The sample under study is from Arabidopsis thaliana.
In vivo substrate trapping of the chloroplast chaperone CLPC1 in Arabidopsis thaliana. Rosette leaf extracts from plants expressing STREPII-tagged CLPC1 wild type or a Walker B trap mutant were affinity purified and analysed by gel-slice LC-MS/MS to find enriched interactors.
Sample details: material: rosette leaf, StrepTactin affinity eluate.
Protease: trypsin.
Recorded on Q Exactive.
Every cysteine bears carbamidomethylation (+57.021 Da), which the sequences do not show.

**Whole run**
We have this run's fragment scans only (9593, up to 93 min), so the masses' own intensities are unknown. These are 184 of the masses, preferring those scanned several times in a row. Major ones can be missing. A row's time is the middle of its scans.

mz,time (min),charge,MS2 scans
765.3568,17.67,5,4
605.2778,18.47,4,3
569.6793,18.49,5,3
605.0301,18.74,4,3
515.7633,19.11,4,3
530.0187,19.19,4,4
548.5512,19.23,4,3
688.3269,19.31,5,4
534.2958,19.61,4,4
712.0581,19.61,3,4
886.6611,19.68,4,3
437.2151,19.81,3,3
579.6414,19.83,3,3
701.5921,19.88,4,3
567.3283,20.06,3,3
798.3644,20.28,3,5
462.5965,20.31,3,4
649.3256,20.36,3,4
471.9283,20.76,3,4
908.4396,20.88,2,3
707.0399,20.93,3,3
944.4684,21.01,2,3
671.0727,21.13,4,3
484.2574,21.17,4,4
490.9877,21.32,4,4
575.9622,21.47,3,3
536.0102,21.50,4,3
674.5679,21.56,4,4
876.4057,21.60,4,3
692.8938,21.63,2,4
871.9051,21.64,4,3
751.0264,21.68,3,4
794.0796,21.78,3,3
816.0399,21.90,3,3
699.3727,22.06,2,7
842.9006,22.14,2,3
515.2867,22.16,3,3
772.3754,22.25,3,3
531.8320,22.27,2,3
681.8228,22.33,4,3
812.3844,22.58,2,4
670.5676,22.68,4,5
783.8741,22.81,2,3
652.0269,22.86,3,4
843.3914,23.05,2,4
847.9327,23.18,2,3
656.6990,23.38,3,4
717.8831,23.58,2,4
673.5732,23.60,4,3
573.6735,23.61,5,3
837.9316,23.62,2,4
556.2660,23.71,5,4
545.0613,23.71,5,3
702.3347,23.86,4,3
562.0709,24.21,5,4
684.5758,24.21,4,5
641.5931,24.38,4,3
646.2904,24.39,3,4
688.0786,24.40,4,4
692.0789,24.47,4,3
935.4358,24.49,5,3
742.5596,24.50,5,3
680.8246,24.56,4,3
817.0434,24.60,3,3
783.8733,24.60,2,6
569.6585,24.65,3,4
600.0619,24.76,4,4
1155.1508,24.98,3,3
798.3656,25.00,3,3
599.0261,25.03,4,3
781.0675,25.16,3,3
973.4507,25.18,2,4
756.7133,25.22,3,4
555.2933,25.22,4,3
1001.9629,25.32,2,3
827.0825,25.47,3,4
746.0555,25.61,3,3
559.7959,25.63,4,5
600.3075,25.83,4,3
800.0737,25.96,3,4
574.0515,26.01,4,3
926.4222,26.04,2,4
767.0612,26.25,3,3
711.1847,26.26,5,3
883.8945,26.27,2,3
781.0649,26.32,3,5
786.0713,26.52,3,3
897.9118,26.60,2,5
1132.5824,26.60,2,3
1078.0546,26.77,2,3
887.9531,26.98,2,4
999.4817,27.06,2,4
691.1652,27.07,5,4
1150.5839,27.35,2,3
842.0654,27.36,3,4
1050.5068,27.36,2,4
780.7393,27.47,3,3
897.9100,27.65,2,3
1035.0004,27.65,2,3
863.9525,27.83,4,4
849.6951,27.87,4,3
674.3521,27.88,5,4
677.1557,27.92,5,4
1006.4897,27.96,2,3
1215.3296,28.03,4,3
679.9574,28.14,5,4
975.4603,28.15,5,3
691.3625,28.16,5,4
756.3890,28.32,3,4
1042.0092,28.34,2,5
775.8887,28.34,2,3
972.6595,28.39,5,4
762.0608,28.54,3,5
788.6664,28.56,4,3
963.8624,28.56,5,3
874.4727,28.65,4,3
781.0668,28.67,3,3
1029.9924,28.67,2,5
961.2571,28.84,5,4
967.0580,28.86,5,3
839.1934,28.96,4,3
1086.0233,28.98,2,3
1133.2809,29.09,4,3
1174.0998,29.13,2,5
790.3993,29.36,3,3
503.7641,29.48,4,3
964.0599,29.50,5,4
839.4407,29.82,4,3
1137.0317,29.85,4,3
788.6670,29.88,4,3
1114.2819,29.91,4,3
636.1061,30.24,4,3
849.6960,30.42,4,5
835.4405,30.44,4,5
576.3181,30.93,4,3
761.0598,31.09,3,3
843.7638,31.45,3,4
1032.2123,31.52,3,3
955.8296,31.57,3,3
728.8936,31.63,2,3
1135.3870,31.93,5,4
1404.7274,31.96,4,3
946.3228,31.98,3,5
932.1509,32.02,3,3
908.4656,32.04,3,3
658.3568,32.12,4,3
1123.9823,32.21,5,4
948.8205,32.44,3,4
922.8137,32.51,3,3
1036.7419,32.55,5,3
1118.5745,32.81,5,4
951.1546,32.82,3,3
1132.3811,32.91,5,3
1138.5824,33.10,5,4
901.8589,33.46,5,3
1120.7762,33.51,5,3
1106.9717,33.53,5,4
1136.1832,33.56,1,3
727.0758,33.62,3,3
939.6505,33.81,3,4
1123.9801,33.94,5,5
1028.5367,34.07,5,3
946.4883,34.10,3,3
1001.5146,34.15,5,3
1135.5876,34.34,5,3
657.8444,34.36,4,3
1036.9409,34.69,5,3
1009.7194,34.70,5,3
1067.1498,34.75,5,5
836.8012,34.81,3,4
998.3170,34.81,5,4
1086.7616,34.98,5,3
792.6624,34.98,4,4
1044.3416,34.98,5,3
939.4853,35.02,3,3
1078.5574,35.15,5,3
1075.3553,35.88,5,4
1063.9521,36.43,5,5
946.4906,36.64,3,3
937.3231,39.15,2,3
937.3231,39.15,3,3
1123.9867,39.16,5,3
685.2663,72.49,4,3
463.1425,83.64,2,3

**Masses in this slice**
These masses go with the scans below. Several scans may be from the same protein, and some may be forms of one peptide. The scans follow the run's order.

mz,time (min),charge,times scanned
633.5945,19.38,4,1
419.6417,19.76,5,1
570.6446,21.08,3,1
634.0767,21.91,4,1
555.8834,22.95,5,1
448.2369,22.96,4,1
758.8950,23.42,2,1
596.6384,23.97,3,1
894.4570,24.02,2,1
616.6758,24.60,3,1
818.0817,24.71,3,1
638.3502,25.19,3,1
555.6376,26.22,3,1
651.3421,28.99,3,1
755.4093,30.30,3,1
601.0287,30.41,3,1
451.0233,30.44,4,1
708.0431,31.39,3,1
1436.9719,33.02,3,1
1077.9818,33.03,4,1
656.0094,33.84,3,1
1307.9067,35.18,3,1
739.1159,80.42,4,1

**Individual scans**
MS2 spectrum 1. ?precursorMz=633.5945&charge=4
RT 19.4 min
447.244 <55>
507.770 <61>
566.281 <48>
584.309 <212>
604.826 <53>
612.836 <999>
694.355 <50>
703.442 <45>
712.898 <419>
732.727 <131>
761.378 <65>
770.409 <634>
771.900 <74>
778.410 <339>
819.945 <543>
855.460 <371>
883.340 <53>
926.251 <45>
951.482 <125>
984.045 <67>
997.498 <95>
Potential peptides:
1) VVHTEQKAVDSLPLPRPSSSEVR (confidence 0.90)
Assigned peaks: 612.836 y11++, 770.409 y14++, 819.945 y15++, 712.898 y13++, 855.460 y16++, 778.410 y21+++, 732.727 y20+++, 997.498 y9-NH3, 761.378 y7, 507.770 y9++, 447.244 b8++, 694.355 b6

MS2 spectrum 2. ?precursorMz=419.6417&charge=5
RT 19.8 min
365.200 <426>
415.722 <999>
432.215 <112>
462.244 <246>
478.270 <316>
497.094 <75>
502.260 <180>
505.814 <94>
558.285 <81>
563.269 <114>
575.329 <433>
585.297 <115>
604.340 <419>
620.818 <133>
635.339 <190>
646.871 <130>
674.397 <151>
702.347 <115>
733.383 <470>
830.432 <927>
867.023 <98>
Potential peptides:
1) QHVIIPNHILVPEAERTK (confidence 0.90)
Assigned peaks: 415.722 y7++, 830.432 y7, 733.383 y6, 575.329 internal-PNHIL, 604.340 y5, 478.270 b4, 462.244 internal-IPNH, 674.397 internal-PNHILV, 646.871 y11++

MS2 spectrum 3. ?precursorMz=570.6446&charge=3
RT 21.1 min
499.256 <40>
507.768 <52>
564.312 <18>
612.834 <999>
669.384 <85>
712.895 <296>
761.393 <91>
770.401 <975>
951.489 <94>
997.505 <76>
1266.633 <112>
Compared with scan 1, this peptide measures about 821.44 Da lighter. The peaks in common include scan 1's y7, y9++, y11++, y13++ and y14++.
Potential peptides:
1) AVDSLPLPRPSSSEVR (confidence 0.90)
Assigned peaks: 612.834 y11++, 770.401 y14++, 712.895 y13++, 761.393 y7, 669.384 y12++, 997.505 y9-NH3, 507.768 y9++, 499.256 y9-NH3++, 564.312 y10++

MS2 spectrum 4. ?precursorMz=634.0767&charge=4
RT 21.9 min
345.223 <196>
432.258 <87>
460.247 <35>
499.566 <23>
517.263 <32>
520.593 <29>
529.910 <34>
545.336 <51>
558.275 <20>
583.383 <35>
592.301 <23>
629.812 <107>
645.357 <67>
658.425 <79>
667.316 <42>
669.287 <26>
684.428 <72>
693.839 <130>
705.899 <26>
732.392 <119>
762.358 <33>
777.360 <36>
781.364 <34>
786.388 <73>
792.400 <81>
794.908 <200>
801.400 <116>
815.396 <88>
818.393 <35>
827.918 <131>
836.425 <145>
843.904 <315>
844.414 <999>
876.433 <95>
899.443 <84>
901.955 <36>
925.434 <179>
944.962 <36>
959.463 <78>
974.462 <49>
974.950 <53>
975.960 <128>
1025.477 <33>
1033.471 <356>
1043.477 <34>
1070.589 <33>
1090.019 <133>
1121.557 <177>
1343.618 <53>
Potential peptides:
1) KIIIDTYGGWGAHGGGAFSGKDPTK (confidence 0.99)
Assigned peaks: 1033.471 y21++, 843.904 y18++, 925.434 y19++, 1121.557 y12, 1090.019 y22++, 827.918 b17++, 693.839 y15++, 975.960 y20++, 732.392 y7, 629.812 y13++, 815.396 y17++, 792.400 b16++, 684.428 b6, 645.357 y6, 944.962 b19++, 460.247 y4, 583.383 b5

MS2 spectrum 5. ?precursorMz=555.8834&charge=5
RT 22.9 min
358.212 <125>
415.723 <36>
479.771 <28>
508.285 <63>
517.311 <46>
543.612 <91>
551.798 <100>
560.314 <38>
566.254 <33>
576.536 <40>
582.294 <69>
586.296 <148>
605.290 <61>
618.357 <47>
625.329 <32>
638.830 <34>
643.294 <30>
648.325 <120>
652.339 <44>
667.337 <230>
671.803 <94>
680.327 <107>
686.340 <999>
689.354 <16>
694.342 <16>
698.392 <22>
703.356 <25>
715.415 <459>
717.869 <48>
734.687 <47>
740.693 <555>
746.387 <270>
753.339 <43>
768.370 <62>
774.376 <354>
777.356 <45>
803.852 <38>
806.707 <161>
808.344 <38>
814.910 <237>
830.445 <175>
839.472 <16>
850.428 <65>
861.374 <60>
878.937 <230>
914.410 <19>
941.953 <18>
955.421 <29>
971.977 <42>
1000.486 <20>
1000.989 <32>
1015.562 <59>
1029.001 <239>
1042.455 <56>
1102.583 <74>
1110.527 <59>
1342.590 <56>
Potential peptides:
1) IIIDTYGGWGAHGGGAFSGKDPTKVDR (confidence 0.99)
Assigned peaks: 686.340 y21+++, 740.693 y22+++, 715.415 y6, 774.376 y23+++, 746.387 y15++, 1029.001 y21++, 814.910 y16++, 878.937 y18++, 667.337 y20+++, 830.445 y7, 586.296 y18+++, 358.212 y6++, 648.325 y19+++, 551.798 y10++, 543.612 y16+++, 1102.583 y10, 850.428 y17++, 508.285 y9++, 1110.527 y22++, 1015.562 y9, 717.869 y14++, 618.357 y5, 517.311 y4, 652.339 y12-NH3++, 971.977 y19++, 415.723 y7++, 1000.989 y20++ 13C, 625.329 y11++, 479.771 y8++, 698.392 y6-NH3, 1000.486 y20++, 689.354 y13++

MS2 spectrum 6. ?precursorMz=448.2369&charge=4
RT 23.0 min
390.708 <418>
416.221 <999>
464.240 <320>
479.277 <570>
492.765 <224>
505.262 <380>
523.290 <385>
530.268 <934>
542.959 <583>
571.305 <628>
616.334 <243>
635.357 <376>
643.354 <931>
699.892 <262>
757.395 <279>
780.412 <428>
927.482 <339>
Potential peptides:
1) YLDEKTIFHLNPSGR (confidence 0.99)
Assigned peaks: 416.221 y4, 530.268 y5, 643.354 y6, 571.305 y10++, 542.959 y14+++, 780.412 y7, 390.708 y7++, 505.262 y13+++, 635.357 y11++, 927.482 y8, 464.240 y8++, 757.395 y13++

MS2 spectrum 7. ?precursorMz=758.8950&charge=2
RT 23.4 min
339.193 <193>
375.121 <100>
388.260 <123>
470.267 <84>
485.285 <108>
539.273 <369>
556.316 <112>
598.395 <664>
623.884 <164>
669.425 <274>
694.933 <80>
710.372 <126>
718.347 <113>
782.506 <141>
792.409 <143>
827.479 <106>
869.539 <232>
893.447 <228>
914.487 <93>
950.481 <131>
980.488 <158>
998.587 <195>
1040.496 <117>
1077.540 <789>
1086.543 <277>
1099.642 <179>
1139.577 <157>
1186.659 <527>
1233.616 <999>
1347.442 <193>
Potential peptides:
1) SGDASTESIAPLQLK (confidence 0.99)
Assigned peaks: 598.395 y5, 1186.659 y11, 669.425 y6, 869.539 y8, 998.587 y9, 1099.642 y10, 782.506 y7, 388.260 y3

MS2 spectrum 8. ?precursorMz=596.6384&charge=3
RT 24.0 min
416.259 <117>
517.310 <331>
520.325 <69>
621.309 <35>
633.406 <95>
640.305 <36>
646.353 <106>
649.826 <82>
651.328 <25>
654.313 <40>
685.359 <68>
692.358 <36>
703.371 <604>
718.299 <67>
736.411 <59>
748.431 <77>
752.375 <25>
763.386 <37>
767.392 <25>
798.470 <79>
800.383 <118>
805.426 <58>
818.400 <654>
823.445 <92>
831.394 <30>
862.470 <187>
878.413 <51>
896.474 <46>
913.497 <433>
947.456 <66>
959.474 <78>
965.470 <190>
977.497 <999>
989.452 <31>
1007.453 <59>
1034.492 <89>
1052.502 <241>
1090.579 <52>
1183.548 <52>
Potential peptides:
1) LKTYVMSFDGETLQR (confidence 0.99)
Assigned peaks: 818.400 y7, 703.371 y6, 517.310 y4, 1052.502 y9, 965.470 y8, 800.383 y7-H2O, 416.259 y3, 646.353 y5, 823.445 b7, 1034.492 y9-H2O, 685.359 y6-H2O, 947.456 y8-H2O, 736.411 b6, 805.426 b7-H2O, 1183.548 y10

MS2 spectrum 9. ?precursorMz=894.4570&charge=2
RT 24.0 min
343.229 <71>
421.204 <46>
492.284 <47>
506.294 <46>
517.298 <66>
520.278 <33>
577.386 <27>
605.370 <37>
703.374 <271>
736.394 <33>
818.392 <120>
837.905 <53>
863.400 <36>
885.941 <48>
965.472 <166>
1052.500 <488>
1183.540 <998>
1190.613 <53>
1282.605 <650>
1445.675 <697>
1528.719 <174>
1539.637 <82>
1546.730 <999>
Same neutral mass as scan 8, at another charge and at about the same time. Shared peaks include scan 8's b6, y6, y7, y8, y9 and y10.
Potential peptides:
1) LKTYVMSFDGETLQR (confidence 0.99)
Assigned peaks: 1546.730 y13, 1183.540 y10, 1445.675 y12, 1282.605 y11, 1052.500 y9, 703.374 y6, 1528.719 y13-H2O, 965.472 y8, 818.392 y7, 343.229 b3, 837.905 y14++, 885.941 prec-NH3++, 492.284 internal-KTYV, 506.294 b4, 605.370 b5, 736.394 b6

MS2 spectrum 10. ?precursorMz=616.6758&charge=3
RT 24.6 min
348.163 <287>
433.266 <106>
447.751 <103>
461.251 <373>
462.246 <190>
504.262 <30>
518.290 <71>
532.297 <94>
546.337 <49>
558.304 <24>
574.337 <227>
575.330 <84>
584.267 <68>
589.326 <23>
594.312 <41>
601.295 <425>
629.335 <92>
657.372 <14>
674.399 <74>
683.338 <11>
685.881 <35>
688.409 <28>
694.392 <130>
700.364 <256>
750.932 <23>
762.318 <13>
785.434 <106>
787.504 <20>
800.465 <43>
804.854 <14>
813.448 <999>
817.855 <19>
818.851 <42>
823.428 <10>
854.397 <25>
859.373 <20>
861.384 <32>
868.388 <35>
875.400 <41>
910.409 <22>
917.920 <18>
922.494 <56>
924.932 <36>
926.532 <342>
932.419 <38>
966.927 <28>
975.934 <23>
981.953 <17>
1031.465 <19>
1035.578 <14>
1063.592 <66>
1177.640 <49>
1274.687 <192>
Potential peptides:
1) [-17.0265]-QHVIIPNHILVPEAER (confidence 0.99)
Assigned peaks: 813.448 y7, 601.295 y5, 461.251 b4, 926.532 y8, 348.163 b3, 700.364 y6, 574.337 b5, 1274.687 y11, 462.246 internal-IPNH, 694.392 y12++, 785.434 b7, 532.297 y9++, 629.335 y11-NH3++, 575.330 internal-PNHIL, 674.399 internal-PNHILV, 518.290 b9++, 584.267 y5-NH3, 1063.592 y9, 922.494 b8, 546.337 a5, 1177.640 y10, 800.465 y14++, 685.881 y12-NH3++, 589.326 y10++, 750.932 y13++, 1035.578 b9, 683.338 y6-NH3

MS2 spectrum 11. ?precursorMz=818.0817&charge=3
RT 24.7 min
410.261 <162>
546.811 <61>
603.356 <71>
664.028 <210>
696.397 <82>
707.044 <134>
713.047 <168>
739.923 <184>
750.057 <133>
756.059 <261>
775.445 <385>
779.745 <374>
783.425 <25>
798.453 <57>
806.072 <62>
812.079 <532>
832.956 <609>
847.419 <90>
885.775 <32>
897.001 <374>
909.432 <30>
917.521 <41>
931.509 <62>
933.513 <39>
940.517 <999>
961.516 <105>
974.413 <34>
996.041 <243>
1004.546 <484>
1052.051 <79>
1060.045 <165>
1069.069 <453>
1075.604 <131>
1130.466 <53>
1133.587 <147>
Potential peptides:
1) DAEEQSKDASSVLGTDIVLYRR (confidence 0.99)
Assigned peaks: 940.517 y17++, 832.956 y15++, 812.079 prec-H2O+++, 1004.546 y18++, 1069.069 y19++, 775.445 y14++, 897.001 y16++, 779.745 y21+++, 756.059 y20+++, 996.041 y18-NH3++, 739.923 y13++, 713.047 y19+++, 1060.045 y19-H2O++, 410.261 y6++, 1133.587 y20++, 1075.604 y9-NH3, 696.397 y12++, 603.356 y10++, 931.509 y17-H2O++, 546.811 y9++, 1130.466 b11-H2O, 917.521 y7-NH3, 974.413 b9

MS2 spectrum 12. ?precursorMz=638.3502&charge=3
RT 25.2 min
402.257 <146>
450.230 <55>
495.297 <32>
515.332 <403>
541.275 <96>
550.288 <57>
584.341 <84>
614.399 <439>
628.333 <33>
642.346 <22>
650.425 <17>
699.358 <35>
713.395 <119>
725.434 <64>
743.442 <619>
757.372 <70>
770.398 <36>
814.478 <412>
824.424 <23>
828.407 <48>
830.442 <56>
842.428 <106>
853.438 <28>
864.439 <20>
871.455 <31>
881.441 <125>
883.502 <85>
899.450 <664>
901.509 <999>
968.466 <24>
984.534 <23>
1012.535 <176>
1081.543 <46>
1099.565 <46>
Potential peptides:
1) AAEKLAEEGISAEVINLR (confidence 0.99)
Assigned peaks: 901.509 y8, 899.450 b9, 743.442 y6, 614.399 y5, 814.478 y7, 515.332 y4, 1012.535 b10, 881.441 b9-H2O, 842.428 b8, 541.275 b11-H2O++, 883.502 y8-H2O, 584.341 b6, 725.434 y6-H2O, 550.288 b11++, 450.230 b9++, 1099.565 b11, 495.297 b5-H2O, 871.455 a9, 984.534 a10, 824.424 b8-H2O

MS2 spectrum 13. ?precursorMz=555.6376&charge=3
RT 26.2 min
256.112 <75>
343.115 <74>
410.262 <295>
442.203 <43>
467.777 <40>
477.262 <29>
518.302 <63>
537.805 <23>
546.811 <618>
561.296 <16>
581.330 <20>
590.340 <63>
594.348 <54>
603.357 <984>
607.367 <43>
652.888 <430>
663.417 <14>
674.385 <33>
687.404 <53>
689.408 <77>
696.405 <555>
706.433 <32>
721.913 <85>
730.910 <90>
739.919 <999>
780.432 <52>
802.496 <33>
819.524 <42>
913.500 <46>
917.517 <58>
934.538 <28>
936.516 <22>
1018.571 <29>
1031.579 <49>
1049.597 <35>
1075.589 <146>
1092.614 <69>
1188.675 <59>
Compared with scan 11, the neutral mass is about 787.33 Da lighter. Shared peaks include that scan's y6++, y9++, y10++, y12++ and y13++.
Potential peptides:
1) DASSVLGTDIVLYRR (confidence 0.99)
Assigned peaks: 739.919 y13++, 603.357 y10++, 546.811 y9++, 696.405 y12++, 652.888 y11++, 410.262 y6++, 1075.589 y9-NH3, 730.910 y13-H2O++, 689.408 y5-NH3, 1092.614 y9, 590.340 y4-NH3, 518.302 y8++, 1188.675 y10-NH3, 917.517 y7-NH3, 594.348 y10-H2O++, 687.404 y12-H2O++, 607.367 y4, 819.524 y6, 467.777 y7++, 802.496 y6-NH3, 706.433 y5, 477.262 y3-NH3, 1018.571 y8-NH3, 934.538 y7, 537.805 y9-H2O++

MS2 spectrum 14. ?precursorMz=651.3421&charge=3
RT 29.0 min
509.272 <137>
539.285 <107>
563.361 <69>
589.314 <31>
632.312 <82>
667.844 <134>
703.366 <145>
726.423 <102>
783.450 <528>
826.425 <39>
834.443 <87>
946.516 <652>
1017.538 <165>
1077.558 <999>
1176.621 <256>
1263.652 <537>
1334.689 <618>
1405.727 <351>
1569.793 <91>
Potential peptides:
1) VGQVYAASVMYGYFLKR (confidence 0.99)
Assigned peaks: 1077.558 y8, 946.516 y7, 1334.689 y11, 1263.652 y10, 783.450 y6, 1405.727 y12, 1176.621 y9, 703.366 y12++, 667.844 y11++, 539.285 y8++, 726.423 y5, 834.443 y14++, 563.361 y4

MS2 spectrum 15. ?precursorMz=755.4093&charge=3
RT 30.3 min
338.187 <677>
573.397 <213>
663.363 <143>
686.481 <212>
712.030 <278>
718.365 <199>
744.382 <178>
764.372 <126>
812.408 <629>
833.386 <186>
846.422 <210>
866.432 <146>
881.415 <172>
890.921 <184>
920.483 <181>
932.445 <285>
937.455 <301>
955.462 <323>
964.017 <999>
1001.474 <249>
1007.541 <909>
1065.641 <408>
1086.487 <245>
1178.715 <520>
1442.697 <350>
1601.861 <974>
Potential peptides:
1) LHSPEVYEMIQNHLSIILK (confidence 0.90)
Assigned peaks: 964.017 y16++, 1601.861 y13, 1007.541 y17++, 338.187 b3, 1178.715 y10, 1065.641 y9, 955.462 b8, 937.455 b8-H2O, 1086.487 b9, 573.397 y5, 686.481 y6, 846.422 b14++, 881.415 b15-NH3++

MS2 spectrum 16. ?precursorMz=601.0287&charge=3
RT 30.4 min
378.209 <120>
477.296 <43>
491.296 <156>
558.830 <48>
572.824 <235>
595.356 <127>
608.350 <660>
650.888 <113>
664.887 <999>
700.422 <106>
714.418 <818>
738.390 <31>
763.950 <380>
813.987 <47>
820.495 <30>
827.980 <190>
Potential peptides:
1) RRALEEILYALVVQK (confidence 0.99)
Assigned peaks: 664.887 b11++, 714.418 b12++, 608.350 b10++, 763.950 b13++, 572.824 b9++, 827.980 b14++, 491.296 b8++, 595.356 prec-NH3+++, 378.209 b6++, 700.422 y12-H2O++, 813.987 y14-H2O++, 738.390 b6-NH3, 820.495 y7

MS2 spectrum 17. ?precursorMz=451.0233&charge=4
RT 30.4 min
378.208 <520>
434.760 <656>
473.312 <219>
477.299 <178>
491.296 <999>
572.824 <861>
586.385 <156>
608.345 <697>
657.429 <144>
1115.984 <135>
The same neutral mass as scan 16, in a different charge state and at about the same time. Shared peaks include scan 16's b6++, b8++, b9++ and b10++.
Potential peptides:
1) RRALEEILYALVVQK (confidence 0.90)
Assigned peaks: 491.296 b8++, 572.824 b9++, 608.345 b10++, 434.760 b7++, 378.208 b6++, 473.312 y4, 586.385 y5, 657.429 y6

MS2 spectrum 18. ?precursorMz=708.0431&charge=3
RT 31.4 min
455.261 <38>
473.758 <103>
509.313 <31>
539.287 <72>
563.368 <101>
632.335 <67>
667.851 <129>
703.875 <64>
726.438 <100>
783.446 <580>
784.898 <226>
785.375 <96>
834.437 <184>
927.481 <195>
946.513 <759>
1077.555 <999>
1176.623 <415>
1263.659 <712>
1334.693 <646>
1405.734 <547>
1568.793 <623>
Compared with scan 14, the neutral mass is about 170.10 Da heavier. Recurring here: scan 14's y6, y8, y8++, y10, y11, y11++, y12 and y14++.
Potential peptides:
1) LGVGQVYAASVMYGYFLKR (confidence 0.99)
Assigned peaks: 1077.555 y8, 946.513 b10, 1263.659 y10, 1334.693 y11, 1568.793 y13, 783.446 y6, 1405.734 y12, 1176.623 b12, 784.898 y13++, 834.437 y14++, 667.851 y11++, 473.758 y7++, 563.368 y4, 726.438 y5, 539.287 y8++, 632.335 y10++, 455.261 b5

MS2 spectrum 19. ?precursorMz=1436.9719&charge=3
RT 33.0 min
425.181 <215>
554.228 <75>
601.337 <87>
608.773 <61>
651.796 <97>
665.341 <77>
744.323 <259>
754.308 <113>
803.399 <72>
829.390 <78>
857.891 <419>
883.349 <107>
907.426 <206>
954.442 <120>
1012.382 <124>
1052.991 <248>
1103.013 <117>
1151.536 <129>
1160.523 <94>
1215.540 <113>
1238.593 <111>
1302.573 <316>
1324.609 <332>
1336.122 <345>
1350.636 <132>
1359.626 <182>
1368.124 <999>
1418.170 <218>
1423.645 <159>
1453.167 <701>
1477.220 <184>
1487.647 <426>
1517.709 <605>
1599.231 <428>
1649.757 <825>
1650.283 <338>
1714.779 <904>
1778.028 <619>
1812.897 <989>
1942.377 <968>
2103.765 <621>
Potential peptides:
1) NFYEEAEETYQAVSSNQDVGSFVGGINASGGFSSDM[+15.9949]KQSR (confidence 0.90)
Assigned peaks: 1368.124 y27++, 1714.779 y17, 1453.167 y29++, 1487.647 y14, 857.891 y17++, 1336.122 y27-CH4SO++, 1324.609 y26++, 1302.573 y12, 744.323 y14++, 1052.991 y21++, 425.181 b3, 907.426 y18++, 1359.626 y27-NH3++, 1151.536 y23-NH3++, 1012.382 b8, 954.442 y8, 754.308 b6, 1215.540 y11, 883.349 b7, 651.796 y12++, 829.390 y16++, 665.341 y5, 554.228 b4, 803.399 y7-CH4SO

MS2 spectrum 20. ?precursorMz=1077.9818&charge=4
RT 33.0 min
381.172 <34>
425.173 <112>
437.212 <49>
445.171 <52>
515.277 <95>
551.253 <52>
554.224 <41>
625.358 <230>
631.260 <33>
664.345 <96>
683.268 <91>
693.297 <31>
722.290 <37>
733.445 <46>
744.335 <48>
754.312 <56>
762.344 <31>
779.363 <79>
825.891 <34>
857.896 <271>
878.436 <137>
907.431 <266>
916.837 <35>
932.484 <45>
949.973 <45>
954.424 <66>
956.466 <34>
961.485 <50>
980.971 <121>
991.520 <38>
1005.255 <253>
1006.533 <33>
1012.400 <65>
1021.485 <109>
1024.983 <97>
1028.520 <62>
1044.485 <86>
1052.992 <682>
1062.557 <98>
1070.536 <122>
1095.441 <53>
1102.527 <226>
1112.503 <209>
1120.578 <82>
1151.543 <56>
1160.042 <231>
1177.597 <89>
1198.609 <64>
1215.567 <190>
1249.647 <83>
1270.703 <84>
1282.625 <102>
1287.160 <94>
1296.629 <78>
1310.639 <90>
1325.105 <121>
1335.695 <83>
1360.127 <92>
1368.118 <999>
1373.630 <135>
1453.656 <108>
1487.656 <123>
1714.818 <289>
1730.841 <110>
The same neutral mass as scan 19, at another charge and at about the same time. Recurring here: that scan's b8, y8, y14, y14++, y17++, y18++, y21++ and y27++.
Potential peptides:
1) NFYEEAEETYQAVSSNQDVGSFVGGINASGGFSSDM[+15.9949]KQSR (confidence 0.90)
Assigned peaks: 1368.118 y27++, 1052.992 y21++, 857.896 y17++, 907.431 y18++, 1160.042 y23++, 1102.527 y22++, 1215.567 y24-NH3++, 1373.630 y13, 1487.656 y14, 980.971 y19++, 683.268 b5, 1044.485 y21-NH3++, 954.424 y8, 1012.400 b8, 754.312 b6, 1151.543 y23-NH3++, 1095.441 b9-H2O, 551.253 y9++, 445.171 internal-SNQD, 744.335 y14++, 554.224 b4, 762.344 y6-H2O

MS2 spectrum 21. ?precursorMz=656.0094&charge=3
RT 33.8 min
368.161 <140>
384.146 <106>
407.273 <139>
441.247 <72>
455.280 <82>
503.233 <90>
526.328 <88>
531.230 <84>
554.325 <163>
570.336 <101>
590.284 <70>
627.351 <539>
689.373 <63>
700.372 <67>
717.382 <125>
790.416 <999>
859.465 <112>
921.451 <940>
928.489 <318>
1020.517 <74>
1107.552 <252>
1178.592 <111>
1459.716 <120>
Relative to scan 18, this peptide measures about 156.10 Da lighter. Moved by the same mass: scan 18's y4 to 407.273 (y3 here), y5 to 570.336 (y4 here), y6 to 627.351 (y5 here), y8 to 921.451 (y7 here), y10 to 1107.552 (y9 here).
Potential peptides:
1) LGVGQVYAASVMYGYFLK (confidence 0.99)
Assigned peaks: 790.416 y6, 921.451 y7, 627.351 y5, 928.489 b10-H2O, 1107.552 y9, 554.325 b6, 368.161 internal-GYF, 407.273 y3, 717.382 b7, 859.465 b9, 1178.592 y10, 570.336 y4, 1020.517 y8, 700.372 b7-NH3

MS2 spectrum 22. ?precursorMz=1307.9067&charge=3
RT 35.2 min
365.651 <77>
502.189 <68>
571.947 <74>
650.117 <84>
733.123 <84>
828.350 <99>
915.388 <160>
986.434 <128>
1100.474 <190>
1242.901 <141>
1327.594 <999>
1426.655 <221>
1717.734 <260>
Against scan 19, the neutral mass is about 387.20 Da lighter. Moved by the same mass: scan 19's y11 to 828.350 (y8 here), y12 to 915.388 (y9 here), y14 to 1100.474 (y11 here), y17 to 1327.594 (y14 here).
Potential peptides:
1) NFYEEAEETYQAVSSNQDVGSFVGGINASGGFSSDMK (confidence 0.60)
2) another sequence or form (confidence 0.40)
Assigned peaks: 1327.594 y14, 1426.655 y15, 1100.474 y11, 915.388 y9, 986.434 y10, 828.350 y8

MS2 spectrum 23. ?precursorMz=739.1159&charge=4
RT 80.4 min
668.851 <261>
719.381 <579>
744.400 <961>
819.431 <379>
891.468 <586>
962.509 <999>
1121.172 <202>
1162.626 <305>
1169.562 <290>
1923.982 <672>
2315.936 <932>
Potential peptides:
1) TKLSFGSFDADFSITSSTVAFPQSEKR (confidence 0.90)
Assigned peaks: 962.509 y8, 744.400 y6, 891.468 y7, 719.381 y13++, 819.431 y15++, 1162.626 y10, 1169.562 b11, 668.851 y12++

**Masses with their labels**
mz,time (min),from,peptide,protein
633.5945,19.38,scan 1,VVHTEQKAVDSLPLPRPSSSEVR,Flocculation protein (DUF1296) (Q0WUY5)
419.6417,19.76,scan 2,QHVIIPNHILVPEAERTK,Flocculation protein (DUF1296) (Q0WUY5)
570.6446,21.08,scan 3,AVDSLPLPRPSSSEVR,Flocculation protein (DUF1296) (Q0WUY5)
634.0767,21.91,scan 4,KIIIDTYGGWGAHGGGAFSGKDPTK,METK4 (or a close relative)
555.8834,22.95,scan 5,IIIDTYGGWGAHGGGAFSGKDPTKVDR,METK4 (or a close relative)
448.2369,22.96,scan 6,YLDEKTIFHLNPSGR,METK4 (or a close relative)
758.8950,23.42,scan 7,SGDASTESIAPLQLK,"Alanine-tRNA ligase, putative (DUF760) (Q9LP80)"
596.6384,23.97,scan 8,LKTYVMSFDGETLQR,"Alanine-tRNA ligase, putative (DUF760) (Q9LP80)"
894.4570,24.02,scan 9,LKTYVMSFDGETLQR,"Alanine-tRNA ligase, putative (DUF760) (Q9LP80)"
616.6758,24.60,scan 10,[-17.0265]-QHVIIPNHILVPEAER,Flocculation protein (DUF1296) (Q0WUY5)
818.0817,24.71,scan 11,DAEEQSKDASSVLGTDIVLYRR,"Alanine-tRNA ligase, putative (DUF760) (Q9LP80)"
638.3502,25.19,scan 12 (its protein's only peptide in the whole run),AAEKLAEEGISAEVINLR,PDH2 (rests on one peptide)
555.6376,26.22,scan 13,DASSVLGTDIVLYRR,"Alanine-tRNA ligase, putative (DUF760) (Q9LP80)"
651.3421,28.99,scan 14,VGQVYAASVMYGYFLKR,"Alanine-tRNA ligase, putative (DUF760) (Q9LP80)"
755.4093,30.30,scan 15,LHSPEVYEMIQNHLSIILK,"Alanine-tRNA ligase, putative (DUF760) (Q9LP80)"
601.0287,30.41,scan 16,RRALEEILYALVVQK,"Alanine-tRNA ligase, putative (DUF760) (Q9LP80)"
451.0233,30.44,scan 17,RRALEEILYALVVQK,"Alanine-tRNA ligase, putative (DUF760) (Q9LP80)"
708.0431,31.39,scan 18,LGVGQVYAASVMYGYFLKR,"Alanine-tRNA ligase, putative (DUF760) (Q9LP80)"
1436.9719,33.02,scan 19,NFYEEAEETYQAVSSNQDVGSFVGGINASGGFSSDM[+15.9949]KQSR,"Alanine-tRNA ligase, putative (DUF760) (Q9LP80)"
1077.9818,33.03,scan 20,NFYEEAEETYQAVSSNQDVGSFVGGINASGGFSSDM[+15.9949]KQSR,"Alanine-tRNA ligase, putative (DUF760) (Q9LP80)"
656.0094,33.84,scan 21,LGVGQVYAASVMYGYFLK,"Alanine-tRNA ligase, putative (DUF760) (Q9LP80)"
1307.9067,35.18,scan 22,NFYEEAEETYQAVSSNQDVGSFVGGINASGGFSSDMK (uncertain),"Alanine-tRNA ligase, putative (DUF760) (Q9LP80), if the peptide is right"
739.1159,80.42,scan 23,TKLSFGSFDADFSITSSTVAFPQSEKR,Flocculation protein (DUF1296) (Q0WUY5)

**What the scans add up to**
- Scans 1, 2, 3, 10 and 23: 5 peptides of Flocculation protein (DUF1296) (At3g07660, Q0WUY5). These scans cover residues 208-230 and 367-409 of its 841 residues.
- Scans 4, 5 and 6: 3 peptides of S-adenosylmethionine synthase 4 (METK4, Q9LUT2). These scans cover residues 223-237 and 253-280 of its 393 residues. Each could also come from a close relative.
- Scans 7, 8, 9, 11, 13, 14, 15, 16, 17, 18, 19, 20 and 21: 10 peptides of Alanine-tRNA ligase, putative (DUF760) (At1g48450, Q9LP80). These scans cover residues 75-89, 123-144, 154-168, 204-222, 237-255 and 290-344 of its 423 residues. Scan 22 may belong here too.